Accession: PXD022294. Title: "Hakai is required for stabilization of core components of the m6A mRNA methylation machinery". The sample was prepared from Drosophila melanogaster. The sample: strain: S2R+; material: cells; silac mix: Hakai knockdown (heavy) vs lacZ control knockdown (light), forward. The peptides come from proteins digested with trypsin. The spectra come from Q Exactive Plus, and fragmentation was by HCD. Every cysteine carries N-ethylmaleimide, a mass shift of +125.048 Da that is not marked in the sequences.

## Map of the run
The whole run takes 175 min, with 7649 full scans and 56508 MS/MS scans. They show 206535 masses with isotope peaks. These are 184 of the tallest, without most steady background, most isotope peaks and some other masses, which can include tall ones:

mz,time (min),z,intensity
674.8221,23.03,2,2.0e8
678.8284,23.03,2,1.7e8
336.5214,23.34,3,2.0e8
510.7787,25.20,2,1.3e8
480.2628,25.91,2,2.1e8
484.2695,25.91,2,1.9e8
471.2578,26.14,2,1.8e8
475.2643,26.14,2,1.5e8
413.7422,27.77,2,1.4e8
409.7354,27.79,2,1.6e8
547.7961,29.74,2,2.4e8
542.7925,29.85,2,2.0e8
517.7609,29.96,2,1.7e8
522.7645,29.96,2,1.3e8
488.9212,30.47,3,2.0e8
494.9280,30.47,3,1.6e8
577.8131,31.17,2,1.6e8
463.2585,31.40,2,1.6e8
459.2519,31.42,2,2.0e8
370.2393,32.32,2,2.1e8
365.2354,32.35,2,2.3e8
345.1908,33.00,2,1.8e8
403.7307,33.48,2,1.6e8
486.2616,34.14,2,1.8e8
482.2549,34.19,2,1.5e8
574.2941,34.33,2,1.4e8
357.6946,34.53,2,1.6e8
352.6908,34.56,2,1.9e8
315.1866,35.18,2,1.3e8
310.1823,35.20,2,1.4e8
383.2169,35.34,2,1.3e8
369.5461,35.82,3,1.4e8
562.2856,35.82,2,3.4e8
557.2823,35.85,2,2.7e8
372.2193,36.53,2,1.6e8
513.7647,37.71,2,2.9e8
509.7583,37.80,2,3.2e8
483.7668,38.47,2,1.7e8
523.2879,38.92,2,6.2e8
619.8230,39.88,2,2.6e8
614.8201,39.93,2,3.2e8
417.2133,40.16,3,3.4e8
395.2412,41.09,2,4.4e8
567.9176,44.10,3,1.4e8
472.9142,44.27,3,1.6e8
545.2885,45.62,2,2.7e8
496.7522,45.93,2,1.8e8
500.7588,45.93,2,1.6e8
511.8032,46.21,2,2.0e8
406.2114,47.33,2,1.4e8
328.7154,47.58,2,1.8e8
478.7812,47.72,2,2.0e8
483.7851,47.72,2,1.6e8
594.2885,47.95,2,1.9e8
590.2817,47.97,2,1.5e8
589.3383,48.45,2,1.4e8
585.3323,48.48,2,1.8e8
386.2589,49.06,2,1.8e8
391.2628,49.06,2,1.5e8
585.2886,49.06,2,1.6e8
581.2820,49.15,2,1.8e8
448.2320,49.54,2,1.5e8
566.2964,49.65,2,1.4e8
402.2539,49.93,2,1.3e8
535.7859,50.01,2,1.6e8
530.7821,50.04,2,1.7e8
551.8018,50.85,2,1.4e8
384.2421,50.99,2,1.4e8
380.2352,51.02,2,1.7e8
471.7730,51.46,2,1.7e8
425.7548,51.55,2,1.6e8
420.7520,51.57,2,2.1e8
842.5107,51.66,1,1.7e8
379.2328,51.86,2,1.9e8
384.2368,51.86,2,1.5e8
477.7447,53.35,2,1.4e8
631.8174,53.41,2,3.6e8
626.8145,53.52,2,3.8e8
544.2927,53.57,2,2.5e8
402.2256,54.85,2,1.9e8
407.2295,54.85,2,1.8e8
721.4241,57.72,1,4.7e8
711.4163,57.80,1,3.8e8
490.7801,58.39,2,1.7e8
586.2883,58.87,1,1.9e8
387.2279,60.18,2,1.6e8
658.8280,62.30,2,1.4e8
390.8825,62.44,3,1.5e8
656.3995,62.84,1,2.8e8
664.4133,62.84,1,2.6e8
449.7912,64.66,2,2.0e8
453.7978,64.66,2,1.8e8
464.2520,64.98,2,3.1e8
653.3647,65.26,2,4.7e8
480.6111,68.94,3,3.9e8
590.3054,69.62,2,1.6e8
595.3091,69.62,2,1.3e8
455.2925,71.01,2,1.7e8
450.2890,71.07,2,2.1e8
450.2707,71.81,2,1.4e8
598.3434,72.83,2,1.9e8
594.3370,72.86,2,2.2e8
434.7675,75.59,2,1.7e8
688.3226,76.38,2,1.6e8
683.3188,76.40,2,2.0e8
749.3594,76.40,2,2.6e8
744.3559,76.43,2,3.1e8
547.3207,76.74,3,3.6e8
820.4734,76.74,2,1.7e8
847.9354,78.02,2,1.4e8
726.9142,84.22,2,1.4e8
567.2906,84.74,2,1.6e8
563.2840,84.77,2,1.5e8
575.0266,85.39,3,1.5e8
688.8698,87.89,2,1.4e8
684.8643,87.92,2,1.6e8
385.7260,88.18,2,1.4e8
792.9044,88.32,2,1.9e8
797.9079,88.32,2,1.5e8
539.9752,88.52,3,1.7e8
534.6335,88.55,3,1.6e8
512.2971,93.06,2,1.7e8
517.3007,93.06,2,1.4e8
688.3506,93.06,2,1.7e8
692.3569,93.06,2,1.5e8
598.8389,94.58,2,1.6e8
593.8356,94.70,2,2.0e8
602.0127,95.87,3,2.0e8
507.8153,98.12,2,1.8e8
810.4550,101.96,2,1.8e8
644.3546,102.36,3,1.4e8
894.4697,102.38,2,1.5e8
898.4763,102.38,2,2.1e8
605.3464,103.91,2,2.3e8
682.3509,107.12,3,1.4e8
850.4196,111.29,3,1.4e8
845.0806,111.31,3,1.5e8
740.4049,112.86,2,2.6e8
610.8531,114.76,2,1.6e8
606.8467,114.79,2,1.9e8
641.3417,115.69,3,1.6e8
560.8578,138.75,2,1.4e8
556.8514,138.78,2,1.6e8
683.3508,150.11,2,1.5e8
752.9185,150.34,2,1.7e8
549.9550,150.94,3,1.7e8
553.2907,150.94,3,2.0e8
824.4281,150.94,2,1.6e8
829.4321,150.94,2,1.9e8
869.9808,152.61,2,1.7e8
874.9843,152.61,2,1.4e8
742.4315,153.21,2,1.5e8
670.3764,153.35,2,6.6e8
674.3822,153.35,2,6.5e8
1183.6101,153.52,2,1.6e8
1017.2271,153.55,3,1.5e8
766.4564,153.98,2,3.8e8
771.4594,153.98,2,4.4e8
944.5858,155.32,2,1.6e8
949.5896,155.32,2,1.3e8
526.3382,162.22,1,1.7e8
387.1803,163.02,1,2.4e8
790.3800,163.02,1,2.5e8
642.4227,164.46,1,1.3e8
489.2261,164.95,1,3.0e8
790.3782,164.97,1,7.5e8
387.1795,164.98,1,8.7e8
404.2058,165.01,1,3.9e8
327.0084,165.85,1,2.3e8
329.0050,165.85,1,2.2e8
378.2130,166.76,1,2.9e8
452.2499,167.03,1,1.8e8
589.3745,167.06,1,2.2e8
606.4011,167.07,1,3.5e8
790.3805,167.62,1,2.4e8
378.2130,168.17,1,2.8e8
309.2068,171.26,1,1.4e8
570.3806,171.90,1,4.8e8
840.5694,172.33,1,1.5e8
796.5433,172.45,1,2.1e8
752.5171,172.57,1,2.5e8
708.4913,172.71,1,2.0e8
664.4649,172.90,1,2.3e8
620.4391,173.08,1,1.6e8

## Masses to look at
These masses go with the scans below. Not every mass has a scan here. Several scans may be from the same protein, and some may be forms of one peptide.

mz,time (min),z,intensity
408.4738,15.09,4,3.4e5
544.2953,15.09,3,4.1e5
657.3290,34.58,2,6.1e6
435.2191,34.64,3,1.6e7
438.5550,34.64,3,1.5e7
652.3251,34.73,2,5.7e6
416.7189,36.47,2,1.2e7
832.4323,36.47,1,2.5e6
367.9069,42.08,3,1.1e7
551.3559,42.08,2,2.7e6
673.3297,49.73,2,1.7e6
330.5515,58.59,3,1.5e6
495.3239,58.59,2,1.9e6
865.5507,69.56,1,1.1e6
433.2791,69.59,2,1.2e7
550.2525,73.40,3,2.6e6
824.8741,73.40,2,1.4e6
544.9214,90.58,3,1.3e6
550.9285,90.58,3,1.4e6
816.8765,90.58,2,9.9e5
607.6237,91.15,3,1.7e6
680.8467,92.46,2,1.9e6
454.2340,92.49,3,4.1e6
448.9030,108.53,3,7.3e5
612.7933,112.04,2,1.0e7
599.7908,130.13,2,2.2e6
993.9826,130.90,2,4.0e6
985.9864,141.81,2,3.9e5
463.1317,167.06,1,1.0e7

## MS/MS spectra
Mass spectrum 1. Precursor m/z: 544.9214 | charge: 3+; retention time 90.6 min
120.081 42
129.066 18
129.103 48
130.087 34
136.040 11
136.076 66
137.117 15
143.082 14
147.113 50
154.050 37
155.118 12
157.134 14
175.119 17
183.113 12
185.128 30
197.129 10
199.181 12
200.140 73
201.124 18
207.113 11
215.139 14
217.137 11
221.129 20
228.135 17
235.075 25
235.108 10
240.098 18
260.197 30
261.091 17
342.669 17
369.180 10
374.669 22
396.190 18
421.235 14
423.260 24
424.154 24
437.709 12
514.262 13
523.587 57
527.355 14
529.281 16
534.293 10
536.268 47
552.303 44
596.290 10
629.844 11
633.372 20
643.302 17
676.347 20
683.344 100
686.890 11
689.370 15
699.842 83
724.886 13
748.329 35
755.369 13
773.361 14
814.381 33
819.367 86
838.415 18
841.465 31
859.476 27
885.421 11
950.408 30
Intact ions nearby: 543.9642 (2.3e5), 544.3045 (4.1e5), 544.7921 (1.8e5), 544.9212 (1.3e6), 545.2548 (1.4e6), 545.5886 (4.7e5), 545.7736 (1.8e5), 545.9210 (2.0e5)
Candidates, best first:
- SM[Oxidation]LREDAMMEYLK 0.99
Source protein: Moesin/ezrin/radixin homolog 1 (Moe, P46150)
Labelled peaks:
mz,ion
683.344,y5
819.367,b7
699.842,y11++
136.076,Y immonium
523.587,precursor-CH4SO+++
147.113,y1
129.103,y1-H2O
552.303,y4
748.329,b6
130.087,y1-NH3
814.381,y6
260.197,y2
950.408,b8
235.075,b2
423.260,y3
424.154,MEY internal
374.669,b6++
643.302,y10++
261.091,ME internal
773.361,y12++
514.262,LRED internal
755.369,b7-CH4SO
885.421,y7
534.293,y4-H2O

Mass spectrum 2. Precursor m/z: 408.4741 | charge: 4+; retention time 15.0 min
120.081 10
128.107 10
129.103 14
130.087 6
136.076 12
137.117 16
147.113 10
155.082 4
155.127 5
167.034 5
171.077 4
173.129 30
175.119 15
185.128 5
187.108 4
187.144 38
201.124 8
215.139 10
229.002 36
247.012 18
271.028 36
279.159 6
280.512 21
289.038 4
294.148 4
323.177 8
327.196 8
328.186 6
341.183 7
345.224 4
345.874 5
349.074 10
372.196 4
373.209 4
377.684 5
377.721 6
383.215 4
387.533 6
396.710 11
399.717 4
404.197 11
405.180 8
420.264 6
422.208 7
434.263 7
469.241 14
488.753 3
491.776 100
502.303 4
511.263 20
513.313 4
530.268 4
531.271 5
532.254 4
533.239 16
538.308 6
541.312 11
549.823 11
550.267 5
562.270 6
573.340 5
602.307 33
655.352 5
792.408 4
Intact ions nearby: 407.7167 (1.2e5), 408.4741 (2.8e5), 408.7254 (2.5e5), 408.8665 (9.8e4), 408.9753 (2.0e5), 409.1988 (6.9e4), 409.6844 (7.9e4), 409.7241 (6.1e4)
Candidates, best first:
- RRKPDTIDVQQM[Oxidation]K 0.99
Source protein: Moesin/ezrin/radixin homolog 1 (Moe, P46150)
Labelled peaks:
mz,ion
491.776,b8++
533.239,y4-NH3
129.103,y1-H2O
541.312,b9++
404.197,y3-H2O
147.113,y1
405.180,y3-NH3
327.196,b5++
422.208,y3
341.183,KPD internal
434.263,b7++
328.186,b8+++
130.087,y1-NH3
377.721,b6++
550.267,y4
532.254,y4-H2O
294.148,y2

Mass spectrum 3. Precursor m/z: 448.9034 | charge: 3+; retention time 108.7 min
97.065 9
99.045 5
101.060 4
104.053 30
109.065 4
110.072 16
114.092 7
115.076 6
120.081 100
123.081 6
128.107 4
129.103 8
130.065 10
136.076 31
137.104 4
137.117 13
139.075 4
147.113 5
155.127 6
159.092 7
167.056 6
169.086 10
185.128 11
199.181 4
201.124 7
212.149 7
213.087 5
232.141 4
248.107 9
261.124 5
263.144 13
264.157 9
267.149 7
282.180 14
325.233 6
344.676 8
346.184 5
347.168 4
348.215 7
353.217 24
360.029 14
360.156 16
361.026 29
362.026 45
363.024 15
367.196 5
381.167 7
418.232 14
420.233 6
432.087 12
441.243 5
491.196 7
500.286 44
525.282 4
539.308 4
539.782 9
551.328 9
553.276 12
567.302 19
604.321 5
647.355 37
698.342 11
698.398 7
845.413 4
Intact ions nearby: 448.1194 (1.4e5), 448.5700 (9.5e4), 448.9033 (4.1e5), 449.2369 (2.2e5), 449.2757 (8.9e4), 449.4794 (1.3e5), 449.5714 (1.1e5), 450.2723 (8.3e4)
Candidates, best first:
- K[Label:13C(6)15N(2)]APDFMFFAPR[Label:13C(6)15N(4)] 0.99
Source protein: Moesin/ezrin/radixin homolog 1 (Moe, P46150)
Labelled peaks:
mz,ion
120.081,F immonium
500.286,y4
647.355,y5
104.053,M immonium
353.217,y3
567.302,b5
360.156,PDF internal
282.180,y2
698.342,b6
185.128,y1
491.196,PDFM internal
420.233,b4
845.413,b7
539.308,a5

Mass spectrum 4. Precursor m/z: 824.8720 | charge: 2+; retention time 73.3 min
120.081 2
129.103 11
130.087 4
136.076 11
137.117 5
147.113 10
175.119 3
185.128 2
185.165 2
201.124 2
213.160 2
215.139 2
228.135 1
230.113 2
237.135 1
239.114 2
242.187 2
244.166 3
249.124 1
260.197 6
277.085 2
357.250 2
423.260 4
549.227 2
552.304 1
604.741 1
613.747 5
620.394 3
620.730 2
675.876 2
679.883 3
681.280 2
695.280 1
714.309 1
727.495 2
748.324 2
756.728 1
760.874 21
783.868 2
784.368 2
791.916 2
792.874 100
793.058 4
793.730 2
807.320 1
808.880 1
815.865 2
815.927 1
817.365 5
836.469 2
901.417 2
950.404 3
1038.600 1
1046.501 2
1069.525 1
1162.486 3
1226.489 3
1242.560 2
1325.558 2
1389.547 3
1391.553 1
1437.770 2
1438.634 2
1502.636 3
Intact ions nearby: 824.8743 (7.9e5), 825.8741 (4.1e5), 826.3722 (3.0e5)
Relative to scan 1, the neutral mass is about 15.99 Da heavier. Recurring here: that scan's b6, b8, y1, y2, y3 and y4. Shifted by that mass: that scan's y7 to 901.417.
Candidates, best first:
- SM[Oxidation]LREDAMM[Oxidation]EYLK 0.90
- SM[Oxidation]LREDAM[Oxidation]MEYLK 0.05
Localization is not certain.
Source protein: Moesin/ezrin/radixin homolog 1 (Moe, P46150)
Labelled peaks for the leading candidate:
mz,ion
792.874,precursor-CH4SO++
129.103,y1-H2O
136.076,Y immonium
147.113,y1
260.197,y2
613.747,b10++
130.087,y1-NH3
423.260,y3
1389.547,b11
1502.636,b12
1226.489,b10
950.404,b8
1162.486,b10-CH4SO
748.324,b6
1325.558,b11-CH4SO
549.227,b9++
1438.634,b12-CH4SO
901.417,y7
815.865,precursor-H2O++
242.187,y2-H2O
552.304,y4
695.280,b11++
604.741,b10-H2O++

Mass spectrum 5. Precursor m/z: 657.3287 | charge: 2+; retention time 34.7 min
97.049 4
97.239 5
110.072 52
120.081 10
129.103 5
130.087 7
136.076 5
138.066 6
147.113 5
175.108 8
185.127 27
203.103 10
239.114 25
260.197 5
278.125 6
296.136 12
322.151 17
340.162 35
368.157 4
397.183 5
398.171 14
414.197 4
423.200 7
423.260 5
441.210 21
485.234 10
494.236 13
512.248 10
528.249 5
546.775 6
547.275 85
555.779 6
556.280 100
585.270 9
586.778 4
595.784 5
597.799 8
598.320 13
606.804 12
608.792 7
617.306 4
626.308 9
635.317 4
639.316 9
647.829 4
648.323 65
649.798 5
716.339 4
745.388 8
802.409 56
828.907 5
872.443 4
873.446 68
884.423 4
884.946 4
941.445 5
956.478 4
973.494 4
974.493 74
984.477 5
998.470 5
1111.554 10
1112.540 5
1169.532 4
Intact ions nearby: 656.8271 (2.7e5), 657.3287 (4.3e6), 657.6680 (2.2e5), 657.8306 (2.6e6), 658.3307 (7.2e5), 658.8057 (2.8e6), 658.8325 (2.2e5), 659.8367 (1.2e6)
Candidates, best first:
- TTHTAGFLANDR[Label:13C(6)15N(4)] 0.99
Source protein: Moesin/ezrin/radixin homolog 1 (Moe, P46150)
Labelled peaks:
mz,ion
556.280,y10++
547.275,y10-H2O++
974.493,y9
873.446,y8
648.323,precursor-H2O++
802.409,y7
110.072,H immonium
340.162,b3
185.127,y1
239.114,TH internal
441.210,b4
322.151,b3-H2O
598.320,y5
494.236,b5-H2O
606.804,y11++
1111.554,y10
120.081,F immonium
485.234,y4
512.248,b5
203.103,b2
597.799,y11-H2O++
745.388,y6
175.108,a2
423.200,b4-H2O
414.197,y3
716.339,b7
956.478,y9-H2O

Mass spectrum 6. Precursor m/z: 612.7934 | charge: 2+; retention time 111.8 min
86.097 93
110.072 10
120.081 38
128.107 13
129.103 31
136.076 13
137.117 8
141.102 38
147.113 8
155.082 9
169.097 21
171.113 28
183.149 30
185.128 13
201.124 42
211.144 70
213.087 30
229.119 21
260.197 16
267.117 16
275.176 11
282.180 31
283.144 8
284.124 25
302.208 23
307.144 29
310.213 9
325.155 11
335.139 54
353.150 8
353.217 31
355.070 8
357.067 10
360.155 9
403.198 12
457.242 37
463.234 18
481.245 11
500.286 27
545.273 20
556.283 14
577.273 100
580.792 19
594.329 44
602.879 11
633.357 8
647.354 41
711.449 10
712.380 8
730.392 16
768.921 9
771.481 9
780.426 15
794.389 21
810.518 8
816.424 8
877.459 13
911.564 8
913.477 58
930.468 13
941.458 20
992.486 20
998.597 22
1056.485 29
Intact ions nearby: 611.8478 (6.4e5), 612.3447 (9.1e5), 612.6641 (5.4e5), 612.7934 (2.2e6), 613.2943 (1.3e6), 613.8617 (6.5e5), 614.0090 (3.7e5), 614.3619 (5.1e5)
Relative to scan 3, the neutral mass is about 120.12 Da lighter. Shared peaks include that scan's y1, y2, y3, y4 and y5.
Candidates, best first:
- APDFM[Oxidation]FFAPR[Label:13C(6)15N(4)] 0.99
Source protein: Moesin/ezrin/radixin homolog 1 (Moe, P46150)
Labelled peaks:
mz,ion
577.273,y9++
647.354,y5
141.102,a2
120.081,F immonium
353.217,y3
282.180,y2
1056.485,y8
500.286,y4
284.124,b3
794.389,y6
169.097,b2
545.273,y9-CH4SO++
941.458,y7
992.486,y8-CH4SO
580.792,precursor-CH4SO++
463.234,FFAP internal
730.392,y6-CH4SO
185.128,y1
877.459,y7-CH4SO
360.155,PDF internal

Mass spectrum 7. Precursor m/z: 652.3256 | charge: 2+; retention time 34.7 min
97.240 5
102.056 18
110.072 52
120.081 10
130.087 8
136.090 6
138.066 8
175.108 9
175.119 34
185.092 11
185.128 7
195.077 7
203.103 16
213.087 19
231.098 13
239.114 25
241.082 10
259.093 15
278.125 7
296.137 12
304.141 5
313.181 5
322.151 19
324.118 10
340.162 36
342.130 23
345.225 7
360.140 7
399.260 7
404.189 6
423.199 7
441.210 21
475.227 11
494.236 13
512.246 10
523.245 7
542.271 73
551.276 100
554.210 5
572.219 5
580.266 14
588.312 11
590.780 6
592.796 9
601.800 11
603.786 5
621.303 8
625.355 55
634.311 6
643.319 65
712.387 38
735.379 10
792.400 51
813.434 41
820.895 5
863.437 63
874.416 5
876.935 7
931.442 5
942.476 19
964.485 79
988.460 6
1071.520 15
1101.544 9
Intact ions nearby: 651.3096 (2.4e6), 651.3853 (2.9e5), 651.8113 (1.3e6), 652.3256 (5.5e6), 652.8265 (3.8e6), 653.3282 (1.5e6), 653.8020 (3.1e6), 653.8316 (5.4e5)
Compared with scan 5, the neutral mass is about 10.01 Da lighter. Recurring here: scan 5's b2, b3, b4 and b5. Moved by the same mass: that scan's y1 to 175.119, y3 to 404.189, y4 to 475.227, y5 to 588.312, y6 to 735.379.
Candidates, best first:
- TTHTAGFLANDR 0.99
Source protein: Moesin/ezrin/radixin homolog 1 (Moe, P46150)
Labelled peaks:
mz,ion
551.276,y10++
964.485,y9
542.271,y10-H2O++
643.319,precursor-H2O++
863.437,y8
110.072,H immonium
792.400,y7
340.162,b3
175.119,y1
239.114,TH internal
441.210,b4
322.151,b3-H2O
203.103,b2
494.236,b5-H2O
185.092,b2-H2O
475.227,y4
588.312,y5
601.800,y11++
120.081,F immonium
735.379,y6
512.246,b5
1101.544,y10
175.108,a2
592.796,y11-H2O++
185.128,LA internal
423.199,b4-H2O
404.189,y3

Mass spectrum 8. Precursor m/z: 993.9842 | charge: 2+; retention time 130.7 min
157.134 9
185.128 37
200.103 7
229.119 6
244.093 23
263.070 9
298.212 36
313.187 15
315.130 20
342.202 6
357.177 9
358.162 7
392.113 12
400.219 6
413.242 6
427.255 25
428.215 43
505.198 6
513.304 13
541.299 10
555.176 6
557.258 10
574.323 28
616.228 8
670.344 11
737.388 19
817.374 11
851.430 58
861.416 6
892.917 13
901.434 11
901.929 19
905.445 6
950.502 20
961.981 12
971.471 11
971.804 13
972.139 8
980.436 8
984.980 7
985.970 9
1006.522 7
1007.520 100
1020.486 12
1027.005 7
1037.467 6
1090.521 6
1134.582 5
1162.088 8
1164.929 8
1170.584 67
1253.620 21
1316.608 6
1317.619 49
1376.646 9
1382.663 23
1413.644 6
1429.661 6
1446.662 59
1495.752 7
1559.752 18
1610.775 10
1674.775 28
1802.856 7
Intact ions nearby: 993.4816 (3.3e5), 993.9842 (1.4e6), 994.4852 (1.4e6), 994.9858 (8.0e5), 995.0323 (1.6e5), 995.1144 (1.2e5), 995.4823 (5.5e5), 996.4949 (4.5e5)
Candidates, best first:
- IAQDLEM[Oxidation]YGVNYFEIR[Label:13C(6)15N(4)] 0.99
Source protein: Moesin/ezrin/radixin homolog 1 (Moe, P46150)
Labelled peaks:
mz,ion
1007.520,y8
1170.584,y9
1446.662,y11
851.430,y6
1317.619,y10
428.215,b4
185.128,b2
298.212,y2
574.323,y4
1674.775,y13
427.255,y3
244.093,QD internal
1382.663,y11-CH4SO
1253.620,y10-CH4SO
315.130,AQD internal
950.502,y7
737.388,y5
1559.752,y12
313.187,b3
892.917,y14-H2O++
513.304,a5
961.981,precursor-CH4SO++
817.374,b7
670.344,b6
541.299,b5
1610.775,y13-CH4SO
357.177,QDL internal
157.134,a2
980.436,b8
358.162,DLE internal
200.103,AQ internal
984.980,precursor-H2O++
1495.752,y12-CH4SO
229.119,DL internal
400.219,a4
505.198,DLEM[Oxidation] internal
1037.467,b9
1413.644,b12

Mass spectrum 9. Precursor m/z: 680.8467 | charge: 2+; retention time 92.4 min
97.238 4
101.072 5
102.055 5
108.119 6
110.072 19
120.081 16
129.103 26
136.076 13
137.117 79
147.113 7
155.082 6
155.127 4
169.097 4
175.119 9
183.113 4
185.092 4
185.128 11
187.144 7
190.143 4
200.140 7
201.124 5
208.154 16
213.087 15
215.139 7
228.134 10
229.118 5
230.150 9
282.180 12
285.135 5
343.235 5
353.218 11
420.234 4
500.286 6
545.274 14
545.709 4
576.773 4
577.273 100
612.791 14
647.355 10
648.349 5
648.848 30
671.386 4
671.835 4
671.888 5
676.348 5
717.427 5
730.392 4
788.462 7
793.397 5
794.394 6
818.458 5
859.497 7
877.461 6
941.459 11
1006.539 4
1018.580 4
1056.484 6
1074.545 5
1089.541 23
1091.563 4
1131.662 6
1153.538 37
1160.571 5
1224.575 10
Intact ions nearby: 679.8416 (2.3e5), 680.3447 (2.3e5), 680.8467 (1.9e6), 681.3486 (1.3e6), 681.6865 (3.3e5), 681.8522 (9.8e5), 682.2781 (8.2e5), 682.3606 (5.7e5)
Relative to scan 3, this peptide measures about 15.99 Da heavier. Shared peaks include scan 3's b4, y1, y2, y3, y4 and y5.
Candidates, best first:
- K[Label:13C(6)15N(2)]APDFM[Oxidation]FFAPR[Label:13C(6)15N(4)] 0.99
Source protein: Moesin/ezrin/radixin homolog 1 (Moe, P46150)
Labelled peaks:
mz,ion
577.273,y9++
1153.538,y9
648.848,precursor-CH4SO++
1089.541,y9-CH4SO
120.081,F immonium
208.154,b2
612.791,y10++
545.274,y9-CH4SO++
282.180,y2
353.218,y3
941.459,y7
185.128,y1
647.355,y5
1224.575,y10
1056.484,y8
877.461,y7-CH4SO
500.286,y4
794.394,y6
1160.571,y10-CH4SO
420.234,b4
190.143,b2-H2O
671.835,precursor-H2O++
730.392,y6-CH4SO

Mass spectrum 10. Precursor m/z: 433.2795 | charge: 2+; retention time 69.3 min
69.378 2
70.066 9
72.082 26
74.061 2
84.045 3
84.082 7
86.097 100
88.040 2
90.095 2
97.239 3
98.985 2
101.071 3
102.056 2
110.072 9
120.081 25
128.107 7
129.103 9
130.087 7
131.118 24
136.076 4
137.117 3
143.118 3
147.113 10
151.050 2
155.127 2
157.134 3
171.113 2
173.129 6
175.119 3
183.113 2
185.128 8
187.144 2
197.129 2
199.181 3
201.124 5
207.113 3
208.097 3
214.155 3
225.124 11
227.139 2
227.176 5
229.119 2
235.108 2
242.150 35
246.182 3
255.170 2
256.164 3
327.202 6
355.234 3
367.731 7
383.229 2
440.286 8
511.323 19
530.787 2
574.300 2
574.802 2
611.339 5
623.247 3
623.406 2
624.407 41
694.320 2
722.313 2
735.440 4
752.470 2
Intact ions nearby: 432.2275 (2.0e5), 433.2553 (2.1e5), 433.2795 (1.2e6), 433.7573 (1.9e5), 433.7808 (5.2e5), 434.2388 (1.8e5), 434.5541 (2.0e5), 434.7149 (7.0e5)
Candidates, best first:
- LQLALAAR[Label:13C(6)15N(4)] 0.99
Source protein: Moesin/ezrin/radixin homolog 1 (Moe, P46150)
Labelled peaks:
mz,ion
86.097,L/I immonium
624.407,y6
242.150,b2
511.323,y5
225.124,b2-NH3
440.286,y4
185.128,y1
327.202,y3
735.440,y7-NH3
101.071,Q immonium
214.155,a2
84.045,Q-NH3 immonium
355.234,b3
256.164,y2
752.470,y7

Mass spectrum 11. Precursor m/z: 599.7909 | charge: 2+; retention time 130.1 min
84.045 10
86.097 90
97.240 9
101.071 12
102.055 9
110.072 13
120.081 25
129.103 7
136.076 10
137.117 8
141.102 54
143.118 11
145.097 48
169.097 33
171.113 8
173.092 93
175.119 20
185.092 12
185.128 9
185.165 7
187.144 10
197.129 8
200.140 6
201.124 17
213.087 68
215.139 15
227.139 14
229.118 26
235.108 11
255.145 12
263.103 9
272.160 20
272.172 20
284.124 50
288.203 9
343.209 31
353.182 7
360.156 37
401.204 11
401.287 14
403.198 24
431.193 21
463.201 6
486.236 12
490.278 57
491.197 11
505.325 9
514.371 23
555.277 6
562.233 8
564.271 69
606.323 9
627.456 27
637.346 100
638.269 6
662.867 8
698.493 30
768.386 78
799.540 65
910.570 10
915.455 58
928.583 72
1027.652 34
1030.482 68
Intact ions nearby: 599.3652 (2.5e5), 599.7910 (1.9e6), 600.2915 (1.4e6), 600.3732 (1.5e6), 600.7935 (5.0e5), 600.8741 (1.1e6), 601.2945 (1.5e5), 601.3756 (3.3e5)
Against scan 6, the neutral mass is about 26.01 Da lighter. The peaks in common include scan 6's b2 and b3. Moved by the same mass, divided by the ion's charge: scan 6's y6 to 768.386, y7 to 915.455, y8 to 1030.482, y9++ to 564.271.
Candidates, best first:
- APDFMFFAPR 0.99
Source protein: Moesin/ezrin/radixin homolog 1 (Moe, P46150)
Labelled peaks:
mz,ion
637.346,y5
768.386,y6
564.271,y9++
213.087,PD internal
1030.482,y8
915.455,y7
490.278,y4
141.102,a2
284.124,b3
360.156,PDF internal
169.097,b2
343.209,y3
120.081,F immonium
403.198,a4
431.193,b4
272.172,y2
175.119,y1
185.092,PD-CO internal
255.145,y2-NH3
491.197,PDFM internal
235.108,DF-CO internal
263.103,DF internal
562.233,b5
638.269,PDFMF internal
Likely interfering peptide: TAVETAILLLR/2 at m/z 600.37, with b2 173.092, b3 272.160, y2 288.203, b4 401.204, y3 401.287, y4 514.371, y5 627.456, y6 698.493, y7 799.540, y8 928.583, y9 1027.652

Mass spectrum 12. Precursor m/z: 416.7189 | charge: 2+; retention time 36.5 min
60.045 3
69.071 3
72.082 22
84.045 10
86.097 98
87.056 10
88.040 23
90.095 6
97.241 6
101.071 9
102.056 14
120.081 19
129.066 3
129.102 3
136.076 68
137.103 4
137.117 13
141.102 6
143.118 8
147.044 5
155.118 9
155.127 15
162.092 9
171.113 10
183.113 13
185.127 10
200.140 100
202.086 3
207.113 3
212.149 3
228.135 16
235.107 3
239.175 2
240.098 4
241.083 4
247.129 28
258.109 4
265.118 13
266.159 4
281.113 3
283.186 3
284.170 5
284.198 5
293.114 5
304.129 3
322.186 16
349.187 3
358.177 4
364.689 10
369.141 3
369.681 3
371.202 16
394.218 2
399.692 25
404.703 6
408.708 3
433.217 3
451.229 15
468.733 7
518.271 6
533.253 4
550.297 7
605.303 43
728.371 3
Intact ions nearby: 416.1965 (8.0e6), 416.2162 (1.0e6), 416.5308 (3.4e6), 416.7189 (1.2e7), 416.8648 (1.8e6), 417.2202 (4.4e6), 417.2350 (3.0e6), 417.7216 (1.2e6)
Candidates, best first:
- NISFSEK[Label:13C(6)15N(2)] 0.99
Source protein: Moesin/ezrin/radixin homolog 1 (Moe, P46150)
Labelled peaks:
mz,ion
200.140,a2
86.097,L/I immonium
605.303,y5
120.081,F immonium
228.135,b2
371.202,y3
155.127,y1
102.056,E immonium
137.117,y1-H2O
87.056,a1
84.045,E-H2O immonium
518.271,y4
284.170,y2
266.159,y2-H2O
235.107,SF internal
207.113,SF-CO internal
60.045,S immonium

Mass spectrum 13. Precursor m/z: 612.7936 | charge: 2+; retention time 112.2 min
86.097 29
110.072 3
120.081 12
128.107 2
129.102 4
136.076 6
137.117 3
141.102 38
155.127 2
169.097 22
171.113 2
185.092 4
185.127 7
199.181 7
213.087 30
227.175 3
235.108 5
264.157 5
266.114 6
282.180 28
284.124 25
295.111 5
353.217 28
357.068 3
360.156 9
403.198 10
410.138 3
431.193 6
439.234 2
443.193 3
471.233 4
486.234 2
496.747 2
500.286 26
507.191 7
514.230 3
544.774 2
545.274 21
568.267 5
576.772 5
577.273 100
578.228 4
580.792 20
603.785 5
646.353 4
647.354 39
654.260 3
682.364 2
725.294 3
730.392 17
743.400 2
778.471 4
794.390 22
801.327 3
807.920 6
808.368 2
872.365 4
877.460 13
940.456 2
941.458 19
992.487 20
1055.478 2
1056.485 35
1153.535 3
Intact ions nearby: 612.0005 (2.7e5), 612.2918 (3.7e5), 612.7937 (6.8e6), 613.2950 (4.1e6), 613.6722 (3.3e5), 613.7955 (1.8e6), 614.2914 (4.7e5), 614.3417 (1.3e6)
The same precursor as scan 6 and at about the same time. Shared peaks include that scan's y2, y3, y4, y5, y6, y7, y8 and y9++.
Candidates, best first:
- APDFM[Oxidation]FFAPR[Label:13C(6)15N(4)] 0.99
Source protein: Moesin/ezrin/radixin homolog 1 (Moe, P46150)
Labelled peaks:
mz,ion
577.273,y9++
647.354,y5
141.102,a2
1056.485,y8
213.087,PD internal
282.180,y2
353.217,y3
500.286,y4
284.124,b3
169.097,b2
794.390,y6
545.274,y9-CH4SO++
992.487,y8-CH4SO
580.792,precursor-CH4SO++
941.458,y7
730.392,y6-CH4SO
877.460,y7-CH4SO
120.081,F immonium
403.198,a4
360.156,PDF internal
185.127,y1
507.191,PDFM[Oxidation] internal
431.193,b4
266.114,b3-H2O
568.267,y9-H2O++
603.785,precursor-H2O++
295.111,FM[Oxidation] internal
471.233,y7++
185.092,PD-CO internal
578.228,b5
872.365,b7
1153.535,y9
410.138,DFM[Oxidation] internal
654.260,PDFM[Oxidation]F internal
801.327,PDFM[Oxidation]FF internal
514.230,b5-CH4SO
725.294,b6
439.234,y7-CH4SO++
808.368,b7-CH4SO

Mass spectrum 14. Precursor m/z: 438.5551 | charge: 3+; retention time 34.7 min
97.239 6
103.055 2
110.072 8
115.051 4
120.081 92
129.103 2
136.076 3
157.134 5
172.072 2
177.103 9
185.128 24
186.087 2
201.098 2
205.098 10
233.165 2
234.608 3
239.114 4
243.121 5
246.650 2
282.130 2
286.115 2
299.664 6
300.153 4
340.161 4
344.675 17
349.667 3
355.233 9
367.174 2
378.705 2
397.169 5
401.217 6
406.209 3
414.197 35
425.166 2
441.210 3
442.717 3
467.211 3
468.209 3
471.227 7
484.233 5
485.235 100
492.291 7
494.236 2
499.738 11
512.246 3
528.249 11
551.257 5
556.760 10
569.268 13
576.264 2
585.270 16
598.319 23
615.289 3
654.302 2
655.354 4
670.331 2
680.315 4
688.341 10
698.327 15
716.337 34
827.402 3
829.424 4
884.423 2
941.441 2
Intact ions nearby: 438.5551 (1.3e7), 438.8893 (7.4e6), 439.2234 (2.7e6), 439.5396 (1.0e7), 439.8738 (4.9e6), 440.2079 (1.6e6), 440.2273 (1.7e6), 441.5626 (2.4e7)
Same neutral mass as scan 5, in a different charge state and at about the same time. The peaks in common include scan 5's b3, b4, b5, b7, y1, y3, y4 and y5.
Candidates, best first:
- TTHTAGFLANDR[Label:13C(6)15N(4)] 0.99
Source protein: Moesin/ezrin/radixin homolog 1 (Moe, P46150)
Labelled peaks:
mz,ion
485.235,y4
120.081,F immonium
414.197,y3
716.337,b7
185.128,y1
598.319,y5
698.327,b7-H2O
569.268,b6
556.760,b11-NH3++
205.098,GF internal
688.341,a7
177.103,GF-CO internal
110.072,H immonium
299.664,y5++
397.169,y3-NH3
551.257,b6-H2O
243.121,y4++
239.114,TH internal
300.153,y2
340.161,b3
829.424,b8
468.209,y4-NH3
441.210,b4
234.608,y4-NH3++
512.246,b5
349.667,b7-H2O++
406.209,b8-H2O++
186.087,AN internal
494.236,b5-H2O
367.174,HTAG internal

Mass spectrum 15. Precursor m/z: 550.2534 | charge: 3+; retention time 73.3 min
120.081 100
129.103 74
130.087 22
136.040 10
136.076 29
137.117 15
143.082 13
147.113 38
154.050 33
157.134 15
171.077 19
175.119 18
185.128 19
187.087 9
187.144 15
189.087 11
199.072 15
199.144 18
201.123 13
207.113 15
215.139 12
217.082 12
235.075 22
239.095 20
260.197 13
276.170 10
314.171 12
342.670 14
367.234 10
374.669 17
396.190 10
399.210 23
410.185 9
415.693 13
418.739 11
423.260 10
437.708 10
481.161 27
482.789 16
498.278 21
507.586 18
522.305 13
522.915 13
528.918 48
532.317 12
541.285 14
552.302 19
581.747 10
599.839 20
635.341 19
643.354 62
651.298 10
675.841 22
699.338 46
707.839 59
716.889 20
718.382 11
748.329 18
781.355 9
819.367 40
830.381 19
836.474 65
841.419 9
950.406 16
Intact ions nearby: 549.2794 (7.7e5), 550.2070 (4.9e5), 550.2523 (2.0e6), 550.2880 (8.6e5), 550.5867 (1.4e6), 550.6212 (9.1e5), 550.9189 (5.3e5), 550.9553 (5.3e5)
The same neutral mass as scan 4, in a different charge state and at about the same time. Recurring here: that scan's b6, b8, y1, y2, y3 and y4.
Candidates, best first:
- SM[Oxidation]LREDAMM[Oxidation]EYLK 0.99
Source protein: Moesin/ezrin/radixin homolog 1 (Moe, P46150)
Labelled peaks:
mz,ion
129.103,y1-H2O
707.839,y11++
528.918,precursor-CH4SO+++
699.338,y5
819.367,b7
147.113,y1
136.076,Y immonium
235.075,b2
130.087,y1-NH3
675.841,y11-CH4SO++
171.077,b2-CH4SO
830.381,y6
552.302,y4
635.341,y5-CH4SO
748.329,b6
374.669,b6++
950.406,b8
260.197,y2
415.693,y6++
423.260,y3
651.298,y10++
410.185,b7++
781.355,y12++

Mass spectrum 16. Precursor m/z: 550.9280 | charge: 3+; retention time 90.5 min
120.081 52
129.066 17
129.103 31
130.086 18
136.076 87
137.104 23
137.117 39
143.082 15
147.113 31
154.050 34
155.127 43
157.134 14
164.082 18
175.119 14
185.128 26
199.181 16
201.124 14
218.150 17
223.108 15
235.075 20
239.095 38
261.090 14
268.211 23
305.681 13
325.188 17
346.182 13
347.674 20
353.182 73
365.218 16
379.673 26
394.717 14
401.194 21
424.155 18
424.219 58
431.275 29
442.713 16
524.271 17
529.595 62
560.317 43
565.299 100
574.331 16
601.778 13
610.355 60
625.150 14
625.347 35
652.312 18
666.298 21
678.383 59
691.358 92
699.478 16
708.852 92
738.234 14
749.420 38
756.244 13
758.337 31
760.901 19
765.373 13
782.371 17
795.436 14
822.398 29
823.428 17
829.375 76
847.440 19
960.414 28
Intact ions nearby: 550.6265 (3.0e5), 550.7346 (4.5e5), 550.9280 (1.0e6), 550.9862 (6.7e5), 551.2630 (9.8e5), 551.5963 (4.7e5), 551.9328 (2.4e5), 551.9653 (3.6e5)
Compared with scan 15, this peptide measures about 2.02 Da heavier. The peaks in common include scan 15's b2. Moved by the same mass, divided by the ion's charge: scan 15's y10++ to 652.312, y11++ to 708.852, y12++ to 782.371.
Candidates, best first:
- SM[Oxidation]LR[Label:13C(6)15N(4)]EDAMMEYLK[Label:13C(6)15N(2)] 0.99
Source protein: Moesin/ezrin/radixin homolog 1 (Moe, P46150)
Labelled peaks:
mz,ion
708.852,y11++
691.358,y5
136.076,Y immonium
829.375,b7
529.595,precursor-CH4SO+++
560.317,y4
155.127,y1
137.117,y1-H2O
758.337,b6
822.398,y6
431.275,y3
960.414,b8
379.673,b6++
268.211,y2
235.075,b2
424.155,MEY internal
652.312,y10++
782.371,y12++
524.271,LR[Label:13C(6)15N(4)]ED internal
346.182,y5++
765.373,b7-CH4SO

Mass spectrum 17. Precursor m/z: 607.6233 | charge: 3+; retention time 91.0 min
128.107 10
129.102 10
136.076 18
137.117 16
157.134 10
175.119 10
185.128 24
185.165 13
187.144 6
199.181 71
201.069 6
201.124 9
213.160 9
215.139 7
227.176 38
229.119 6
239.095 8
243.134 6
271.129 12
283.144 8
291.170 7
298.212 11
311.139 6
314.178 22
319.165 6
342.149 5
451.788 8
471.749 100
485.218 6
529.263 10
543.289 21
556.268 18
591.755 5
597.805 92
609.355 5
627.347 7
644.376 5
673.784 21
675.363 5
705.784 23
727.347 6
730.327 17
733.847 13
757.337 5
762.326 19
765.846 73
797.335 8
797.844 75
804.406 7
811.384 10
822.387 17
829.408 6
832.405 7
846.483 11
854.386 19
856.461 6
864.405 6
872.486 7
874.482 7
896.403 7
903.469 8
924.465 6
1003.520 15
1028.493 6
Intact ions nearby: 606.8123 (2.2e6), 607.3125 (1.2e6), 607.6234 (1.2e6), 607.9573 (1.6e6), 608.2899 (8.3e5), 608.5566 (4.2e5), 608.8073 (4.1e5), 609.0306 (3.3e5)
Candidates, best first:
- ILALCM[Oxidation]GNHELYM[Oxidation]R 0.99
Source protein: Moesin/ezrin/radixin homolog 1 (Moe, P46150)
Labelled peaks:
mz,ion
797.844,y12++
765.846,y12-CH4SO++
199.181,a2
227.176,b2
705.784,y10++
673.784,y10-CH4SO++
762.326,y11++
854.386,y13++
136.076,Y immonium
822.387,y13-CH4SO++
730.327,y11-CH4SO++
298.212,b3
175.119,y1
864.405,y6
727.347,y5
485.218,y3
591.755,y9++

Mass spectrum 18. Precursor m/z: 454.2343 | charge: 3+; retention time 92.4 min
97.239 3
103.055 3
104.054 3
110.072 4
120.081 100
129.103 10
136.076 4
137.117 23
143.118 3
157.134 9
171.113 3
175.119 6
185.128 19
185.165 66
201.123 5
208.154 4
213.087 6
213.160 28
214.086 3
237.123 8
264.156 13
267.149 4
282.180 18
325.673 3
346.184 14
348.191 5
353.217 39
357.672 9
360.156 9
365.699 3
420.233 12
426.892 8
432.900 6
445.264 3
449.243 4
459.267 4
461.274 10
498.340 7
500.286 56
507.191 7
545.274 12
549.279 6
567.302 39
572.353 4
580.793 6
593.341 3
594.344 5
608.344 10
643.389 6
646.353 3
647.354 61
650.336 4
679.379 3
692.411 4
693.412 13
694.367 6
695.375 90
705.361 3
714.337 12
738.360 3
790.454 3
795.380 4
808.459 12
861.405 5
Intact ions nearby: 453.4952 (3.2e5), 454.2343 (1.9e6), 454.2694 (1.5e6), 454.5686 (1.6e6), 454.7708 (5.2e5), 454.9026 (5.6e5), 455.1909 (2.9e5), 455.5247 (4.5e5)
The same neutral mass as scan 9, at another charge and at about the same time. Recurring here: that scan's b2, b4, y1, y2, y3, y4 and y5.
Candidates, best first:
- K[Label:13C(6)15N(2)]APDFM[Oxidation]FFAPR[Label:13C(6)15N(4)] 0.99
Source protein: Moesin/ezrin/radixin homolog 1 (Moe, P46150)
Labelled peaks:
mz,ion
120.081,F immonium
647.354,y5
500.286,y4
353.217,y3
567.302,b5
185.128,y1
282.180,y2
420.233,b4
714.337,b6
360.156,PDF internal
357.672,b6++
507.191,PDFM[Oxidation] internal
432.900,precursor-CH4SO+++
213.087,PD internal
861.405,b7
650.336,b6-CH4SO
208.154,b2
104.054,M immonium

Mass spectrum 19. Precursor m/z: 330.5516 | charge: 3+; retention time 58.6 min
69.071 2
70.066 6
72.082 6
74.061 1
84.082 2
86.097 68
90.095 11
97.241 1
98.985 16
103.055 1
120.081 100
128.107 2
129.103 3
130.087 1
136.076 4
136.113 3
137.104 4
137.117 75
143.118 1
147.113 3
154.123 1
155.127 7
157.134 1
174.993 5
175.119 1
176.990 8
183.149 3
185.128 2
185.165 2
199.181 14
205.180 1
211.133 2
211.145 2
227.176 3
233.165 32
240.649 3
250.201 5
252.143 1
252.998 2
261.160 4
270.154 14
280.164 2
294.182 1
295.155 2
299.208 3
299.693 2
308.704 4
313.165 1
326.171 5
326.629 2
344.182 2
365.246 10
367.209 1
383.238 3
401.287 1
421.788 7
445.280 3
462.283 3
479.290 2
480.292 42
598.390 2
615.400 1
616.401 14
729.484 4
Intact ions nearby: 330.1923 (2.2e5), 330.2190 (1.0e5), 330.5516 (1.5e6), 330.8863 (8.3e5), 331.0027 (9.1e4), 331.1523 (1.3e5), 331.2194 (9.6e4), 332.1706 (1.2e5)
Candidates, best first:
- FIIK[Label:13C(6)15N(2)]PIDK[Label:13C(6)15N(2)] 0.99
Source protein: Moesin/ezrin/radixin homolog 1 (Moe, P46150)
Labelled peaks:
mz,ion
120.081,F immonium
137.117,y1-H2O
86.097,L/I immonium
480.292,y4
233.165,a2
616.401,y5
199.181,II-CO internal
270.154,y2
365.246,y6++
155.127,y1
421.788,y7++
70.066,P immonium
250.201,IK[Label:13C(6)15N(2)] internal
326.171,PID internal
261.160,b2
729.484,y6
308.704,y5++
227.176,II internal
183.149,PI-CO internal
240.649,y4++
383.238,y3
462.283,y4-H2O
598.390,y5-H2O
211.145,PI internal
252.143,y2-H2O

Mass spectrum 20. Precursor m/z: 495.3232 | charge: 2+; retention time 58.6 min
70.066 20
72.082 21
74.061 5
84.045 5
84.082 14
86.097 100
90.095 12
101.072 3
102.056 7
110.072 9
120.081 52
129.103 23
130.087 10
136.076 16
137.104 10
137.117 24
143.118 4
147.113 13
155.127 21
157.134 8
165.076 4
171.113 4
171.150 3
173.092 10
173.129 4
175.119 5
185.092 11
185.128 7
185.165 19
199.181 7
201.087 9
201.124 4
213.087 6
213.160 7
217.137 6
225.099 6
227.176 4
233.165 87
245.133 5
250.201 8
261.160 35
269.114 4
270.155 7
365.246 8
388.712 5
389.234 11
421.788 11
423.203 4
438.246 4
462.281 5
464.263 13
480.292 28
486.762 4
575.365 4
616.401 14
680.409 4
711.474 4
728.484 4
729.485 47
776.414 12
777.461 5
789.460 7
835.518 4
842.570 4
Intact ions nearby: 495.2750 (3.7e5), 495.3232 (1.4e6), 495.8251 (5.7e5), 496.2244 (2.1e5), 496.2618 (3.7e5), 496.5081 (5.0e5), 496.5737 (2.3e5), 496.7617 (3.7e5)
The same neutral mass as scan 19, at another charge and at about the same time. Recurring here: that scan's b2, y1, y2, y4, y5, y6, y6++ and y7++.
Candidates, best first:
- FIIK[Label:13C(6)15N(2)]PIDK[Label:13C(6)15N(2)] 0.99
Source protein: Moesin/ezrin/radixin homolog 1 (Moe, P46150)
Labelled peaks:
mz,ion
86.097,L/I immonium
233.165,a2
120.081,F immonium
729.485,y6
261.160,b2
480.292,y4
137.117,y1-H2O
155.127,y1
70.066,P immonium
616.401,y5
421.788,y7++
250.201,IK[Label:13C(6)15N(2)] internal
365.246,y6++
270.155,y2
199.181,II-CO internal
462.281,y4-H2O
227.176,II internal
835.518,b7
711.474,y6-H2O
842.570,y7

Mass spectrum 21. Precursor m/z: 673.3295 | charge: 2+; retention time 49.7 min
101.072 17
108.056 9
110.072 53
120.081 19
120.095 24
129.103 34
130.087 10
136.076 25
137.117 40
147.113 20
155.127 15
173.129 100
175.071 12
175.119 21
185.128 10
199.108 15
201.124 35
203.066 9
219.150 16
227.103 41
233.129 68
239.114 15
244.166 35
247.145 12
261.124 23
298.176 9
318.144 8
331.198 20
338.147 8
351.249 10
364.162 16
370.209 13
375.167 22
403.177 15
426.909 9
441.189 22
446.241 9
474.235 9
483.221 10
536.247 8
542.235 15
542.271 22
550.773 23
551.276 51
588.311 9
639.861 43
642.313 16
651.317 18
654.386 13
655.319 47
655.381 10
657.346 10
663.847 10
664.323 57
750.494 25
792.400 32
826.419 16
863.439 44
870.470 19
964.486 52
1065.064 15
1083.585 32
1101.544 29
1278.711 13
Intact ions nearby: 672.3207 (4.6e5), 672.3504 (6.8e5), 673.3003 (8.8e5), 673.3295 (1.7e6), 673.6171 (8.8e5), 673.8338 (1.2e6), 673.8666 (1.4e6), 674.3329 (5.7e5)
Relative to scan 7, this peptide measures about 42.01 Da heavier. Recurring here: scan 7's y1, y5, y7, y8, y9, y10 and y10++. Moved by the same mass: that scan's b4 to 483.221.
Candidates, best first:
- [Acetyl]-TTHTAGFLANDR 0.70
Source protein: Moesin/ezrin/radixin homolog 1 (Moe, P46150), if the peptide is right
Labelled peaks:
mz,ion
664.323,precursor-H2O++
110.072,H immonium
964.486,y9
551.276,y10++
863.439,y8
227.103,b2-H2O
792.400,y7
1101.544,y10
542.271,y10-H2O++
175.119,y1
120.081,F immonium
364.162,b3-H2O
483.221,b4
474.235,y9-NH3++
446.241,FLAN internal
588.311,y5
536.247,b5-H2O

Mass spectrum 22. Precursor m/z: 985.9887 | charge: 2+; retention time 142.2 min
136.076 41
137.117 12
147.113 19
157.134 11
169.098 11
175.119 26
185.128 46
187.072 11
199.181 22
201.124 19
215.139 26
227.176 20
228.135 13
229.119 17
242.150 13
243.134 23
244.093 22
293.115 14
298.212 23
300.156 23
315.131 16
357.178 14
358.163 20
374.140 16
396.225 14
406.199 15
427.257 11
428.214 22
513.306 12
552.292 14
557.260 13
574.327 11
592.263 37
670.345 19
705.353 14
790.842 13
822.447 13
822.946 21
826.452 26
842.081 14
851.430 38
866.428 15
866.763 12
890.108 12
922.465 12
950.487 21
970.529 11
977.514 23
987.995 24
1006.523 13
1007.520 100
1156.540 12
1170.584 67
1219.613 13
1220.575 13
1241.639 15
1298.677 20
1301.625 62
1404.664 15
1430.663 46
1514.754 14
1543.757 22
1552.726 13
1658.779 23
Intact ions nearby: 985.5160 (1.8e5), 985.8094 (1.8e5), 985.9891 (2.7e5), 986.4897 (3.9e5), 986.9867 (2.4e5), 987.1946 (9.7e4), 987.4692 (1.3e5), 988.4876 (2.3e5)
Compared with scan 8, this peptide measures about 15.99 Da lighter. Shared peaks include that scan's b6, y2, y3, y4, y6, y7, y8 and y9. Shifted by that mass: scan 8's y10 to 1301.625, y11 to 1430.663, y12 to 1543.757, y13 to 1658.779.
Candidates, best first:
- IAQDLEMYGVNYFEIR[Label:13C(6)15N(4)] 0.99
Source protein: Moesin/ezrin/radixin homolog 1 (Moe, P46150)
Labelled peaks:
mz,ion
1007.520,y8
1170.584,y9
1301.625,y10
1430.663,y11
185.128,b2
136.076,Y immonium
851.430,y6
215.139,LE-CO internal
243.134,LE internal
1658.779,y13
298.212,y2
428.214,b4
244.093,QD internal
1543.757,y12
950.487,y7
358.163,DLE internal
670.345,b6
201.124,DL-CO internal
229.119,DL internal
315.131,AQD internal
357.178,QDL internal
427.257,y3
157.134,a2
574.327,y4

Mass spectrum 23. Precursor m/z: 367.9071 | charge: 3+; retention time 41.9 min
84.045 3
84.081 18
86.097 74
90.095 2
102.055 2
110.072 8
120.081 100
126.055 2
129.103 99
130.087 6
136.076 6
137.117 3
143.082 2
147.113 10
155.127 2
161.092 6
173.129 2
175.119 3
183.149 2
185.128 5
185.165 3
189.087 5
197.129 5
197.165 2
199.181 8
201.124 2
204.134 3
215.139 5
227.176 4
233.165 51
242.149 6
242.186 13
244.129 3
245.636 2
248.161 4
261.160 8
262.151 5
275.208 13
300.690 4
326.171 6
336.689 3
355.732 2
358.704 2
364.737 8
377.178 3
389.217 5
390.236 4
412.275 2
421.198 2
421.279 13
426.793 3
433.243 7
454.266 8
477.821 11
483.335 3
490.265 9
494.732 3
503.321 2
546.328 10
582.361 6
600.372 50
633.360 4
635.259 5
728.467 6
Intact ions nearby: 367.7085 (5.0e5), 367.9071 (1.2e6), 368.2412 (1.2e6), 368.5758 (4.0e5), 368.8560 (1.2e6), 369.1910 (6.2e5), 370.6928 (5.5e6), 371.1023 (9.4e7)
Against scan 19, the neutral mass is about 112.07 Da heavier. Shared peaks include that scan's b2. Moved by the same mass, divided by the ion's charge: scan 19's y5 to 728.467 (y6 here), y5++ to 364.737 (y6++ here), y6++ to 421.279 (y7++ here), y7++ to 477.821 (y8++ here).
Candidates, best first:
- FIIKPIDKK 0.99
Source protein: Moesin/ezrin/radixin homolog 1 (Moe, P46150)
Labelled peaks:
mz,ion
120.081,F immonium
129.103,y1-H2O
86.097,L/I immonium
233.165,a2
600.372,y5
84.081,K-NH3 immonium
421.279,y7++
275.208,y2
242.186,IK internal
477.821,y8++
147.113,y1
199.181,II-CO internal
261.160,b2
454.266,KPID internal
364.737,y6++
728.467,y6
326.171,PID internal
582.361,b5-NH3
130.087,y1-NH3
300.690,y5++
227.176,II internal
390.236,y3
244.129,DK internal
355.732,y6-H2O++
503.321,y4
412.275,y7-H2O++

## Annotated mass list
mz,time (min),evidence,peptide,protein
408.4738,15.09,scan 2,RRKPDTIDVQQM[Oxidation]K,Moe
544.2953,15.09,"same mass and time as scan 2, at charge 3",RRKPDTIDVQQM[Oxidation]K,Moe
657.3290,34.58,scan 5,TTHTAGFLANDR[Label:13C(6)15N(4)],Moe
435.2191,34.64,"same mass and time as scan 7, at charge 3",TTHTAGFLANDR,Moe
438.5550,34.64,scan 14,TTHTAGFLANDR[Label:13C(6)15N(4)],Moe
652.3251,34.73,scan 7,TTHTAGFLANDR,Moe
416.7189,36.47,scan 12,NISFSEK[Label:13C(6)15N(2)],Moe
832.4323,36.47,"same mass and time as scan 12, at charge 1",NISFSEK[Label:13C(6)15N(2)],Moe
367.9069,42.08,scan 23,FIIKPIDKK,Moe
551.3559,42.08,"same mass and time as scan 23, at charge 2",FIIKPIDKK,Moe
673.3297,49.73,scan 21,[Acetyl]-TTHTAGFLANDR (uncertain),"Moe, if the peptide is right"
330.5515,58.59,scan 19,FIIK[Label:13C(6)15N(2)]PIDK[Label:13C(6)15N(2)],Moe
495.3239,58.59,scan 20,FIIK[Label:13C(6)15N(2)]PIDK[Label:13C(6)15N(2)],Moe
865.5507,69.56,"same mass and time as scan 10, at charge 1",LQLALAAR[Label:13C(6)15N(4)],Moe
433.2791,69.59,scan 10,LQLALAAR[Label:13C(6)15N(4)],Moe
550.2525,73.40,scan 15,SM[Oxidation]LREDAMM[Oxidation]EYLK,Moe
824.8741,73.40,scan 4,SM[Oxidation]LREDAMM[Oxidation]EYLK (site uncertain),Moe
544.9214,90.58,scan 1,SM[Oxidation]LREDAMMEYLK,Moe
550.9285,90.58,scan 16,SM[Oxidation]LR[Label:13C(6)15N(4)]EDAMMEYLK[Label:13C(6)15N(2)],Moe
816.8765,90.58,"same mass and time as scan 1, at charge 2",SM[Oxidation]LREDAMMEYLK,Moe
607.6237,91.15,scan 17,ILALCM[Oxidation]GNHELYM[Oxidation]R,Moe
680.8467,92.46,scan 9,K[Label:13C(6)15N(2)]APDFM[Oxidation]FFAPR[Label:13C(6)15N(4)],Moe
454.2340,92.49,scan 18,K[Label:13C(6)15N(2)]APDFM[Oxidation]FFAPR[Label:13C(6)15N(4)],Moe
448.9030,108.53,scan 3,K[Label:13C(6)15N(2)]APDFMFFAPR[Label:13C(6)15N(4)],Moe
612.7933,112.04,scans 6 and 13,APDFM[Oxidation]FFAPR[Label:13C(6)15N(4)],Moe
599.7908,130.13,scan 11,APDFMFFAPR,Moe
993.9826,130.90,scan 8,IAQDLEM[Oxidation]YGVNYFEIR[Label:13C(6)15N(4)],Moe
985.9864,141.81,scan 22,IAQDLEMYGVNYFEIR[Label:13C(6)15N(4)],Moe
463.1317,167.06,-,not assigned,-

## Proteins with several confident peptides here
- Scans 1, 2, 3, 4, 5, 6, 7, 8, 9, 10, 11, 12, 13, 14, 15, 16, 17, 18, 19, 20, 22 and 23: 11 peptides of Moesin/ezrin/radixin homolog 1 (Moe, P46150). These scans cover residues 141-152, 182-210, 248-254, 256-274, 281-307 and 324-331 of its 578 residues. Scan 21 may belong here too.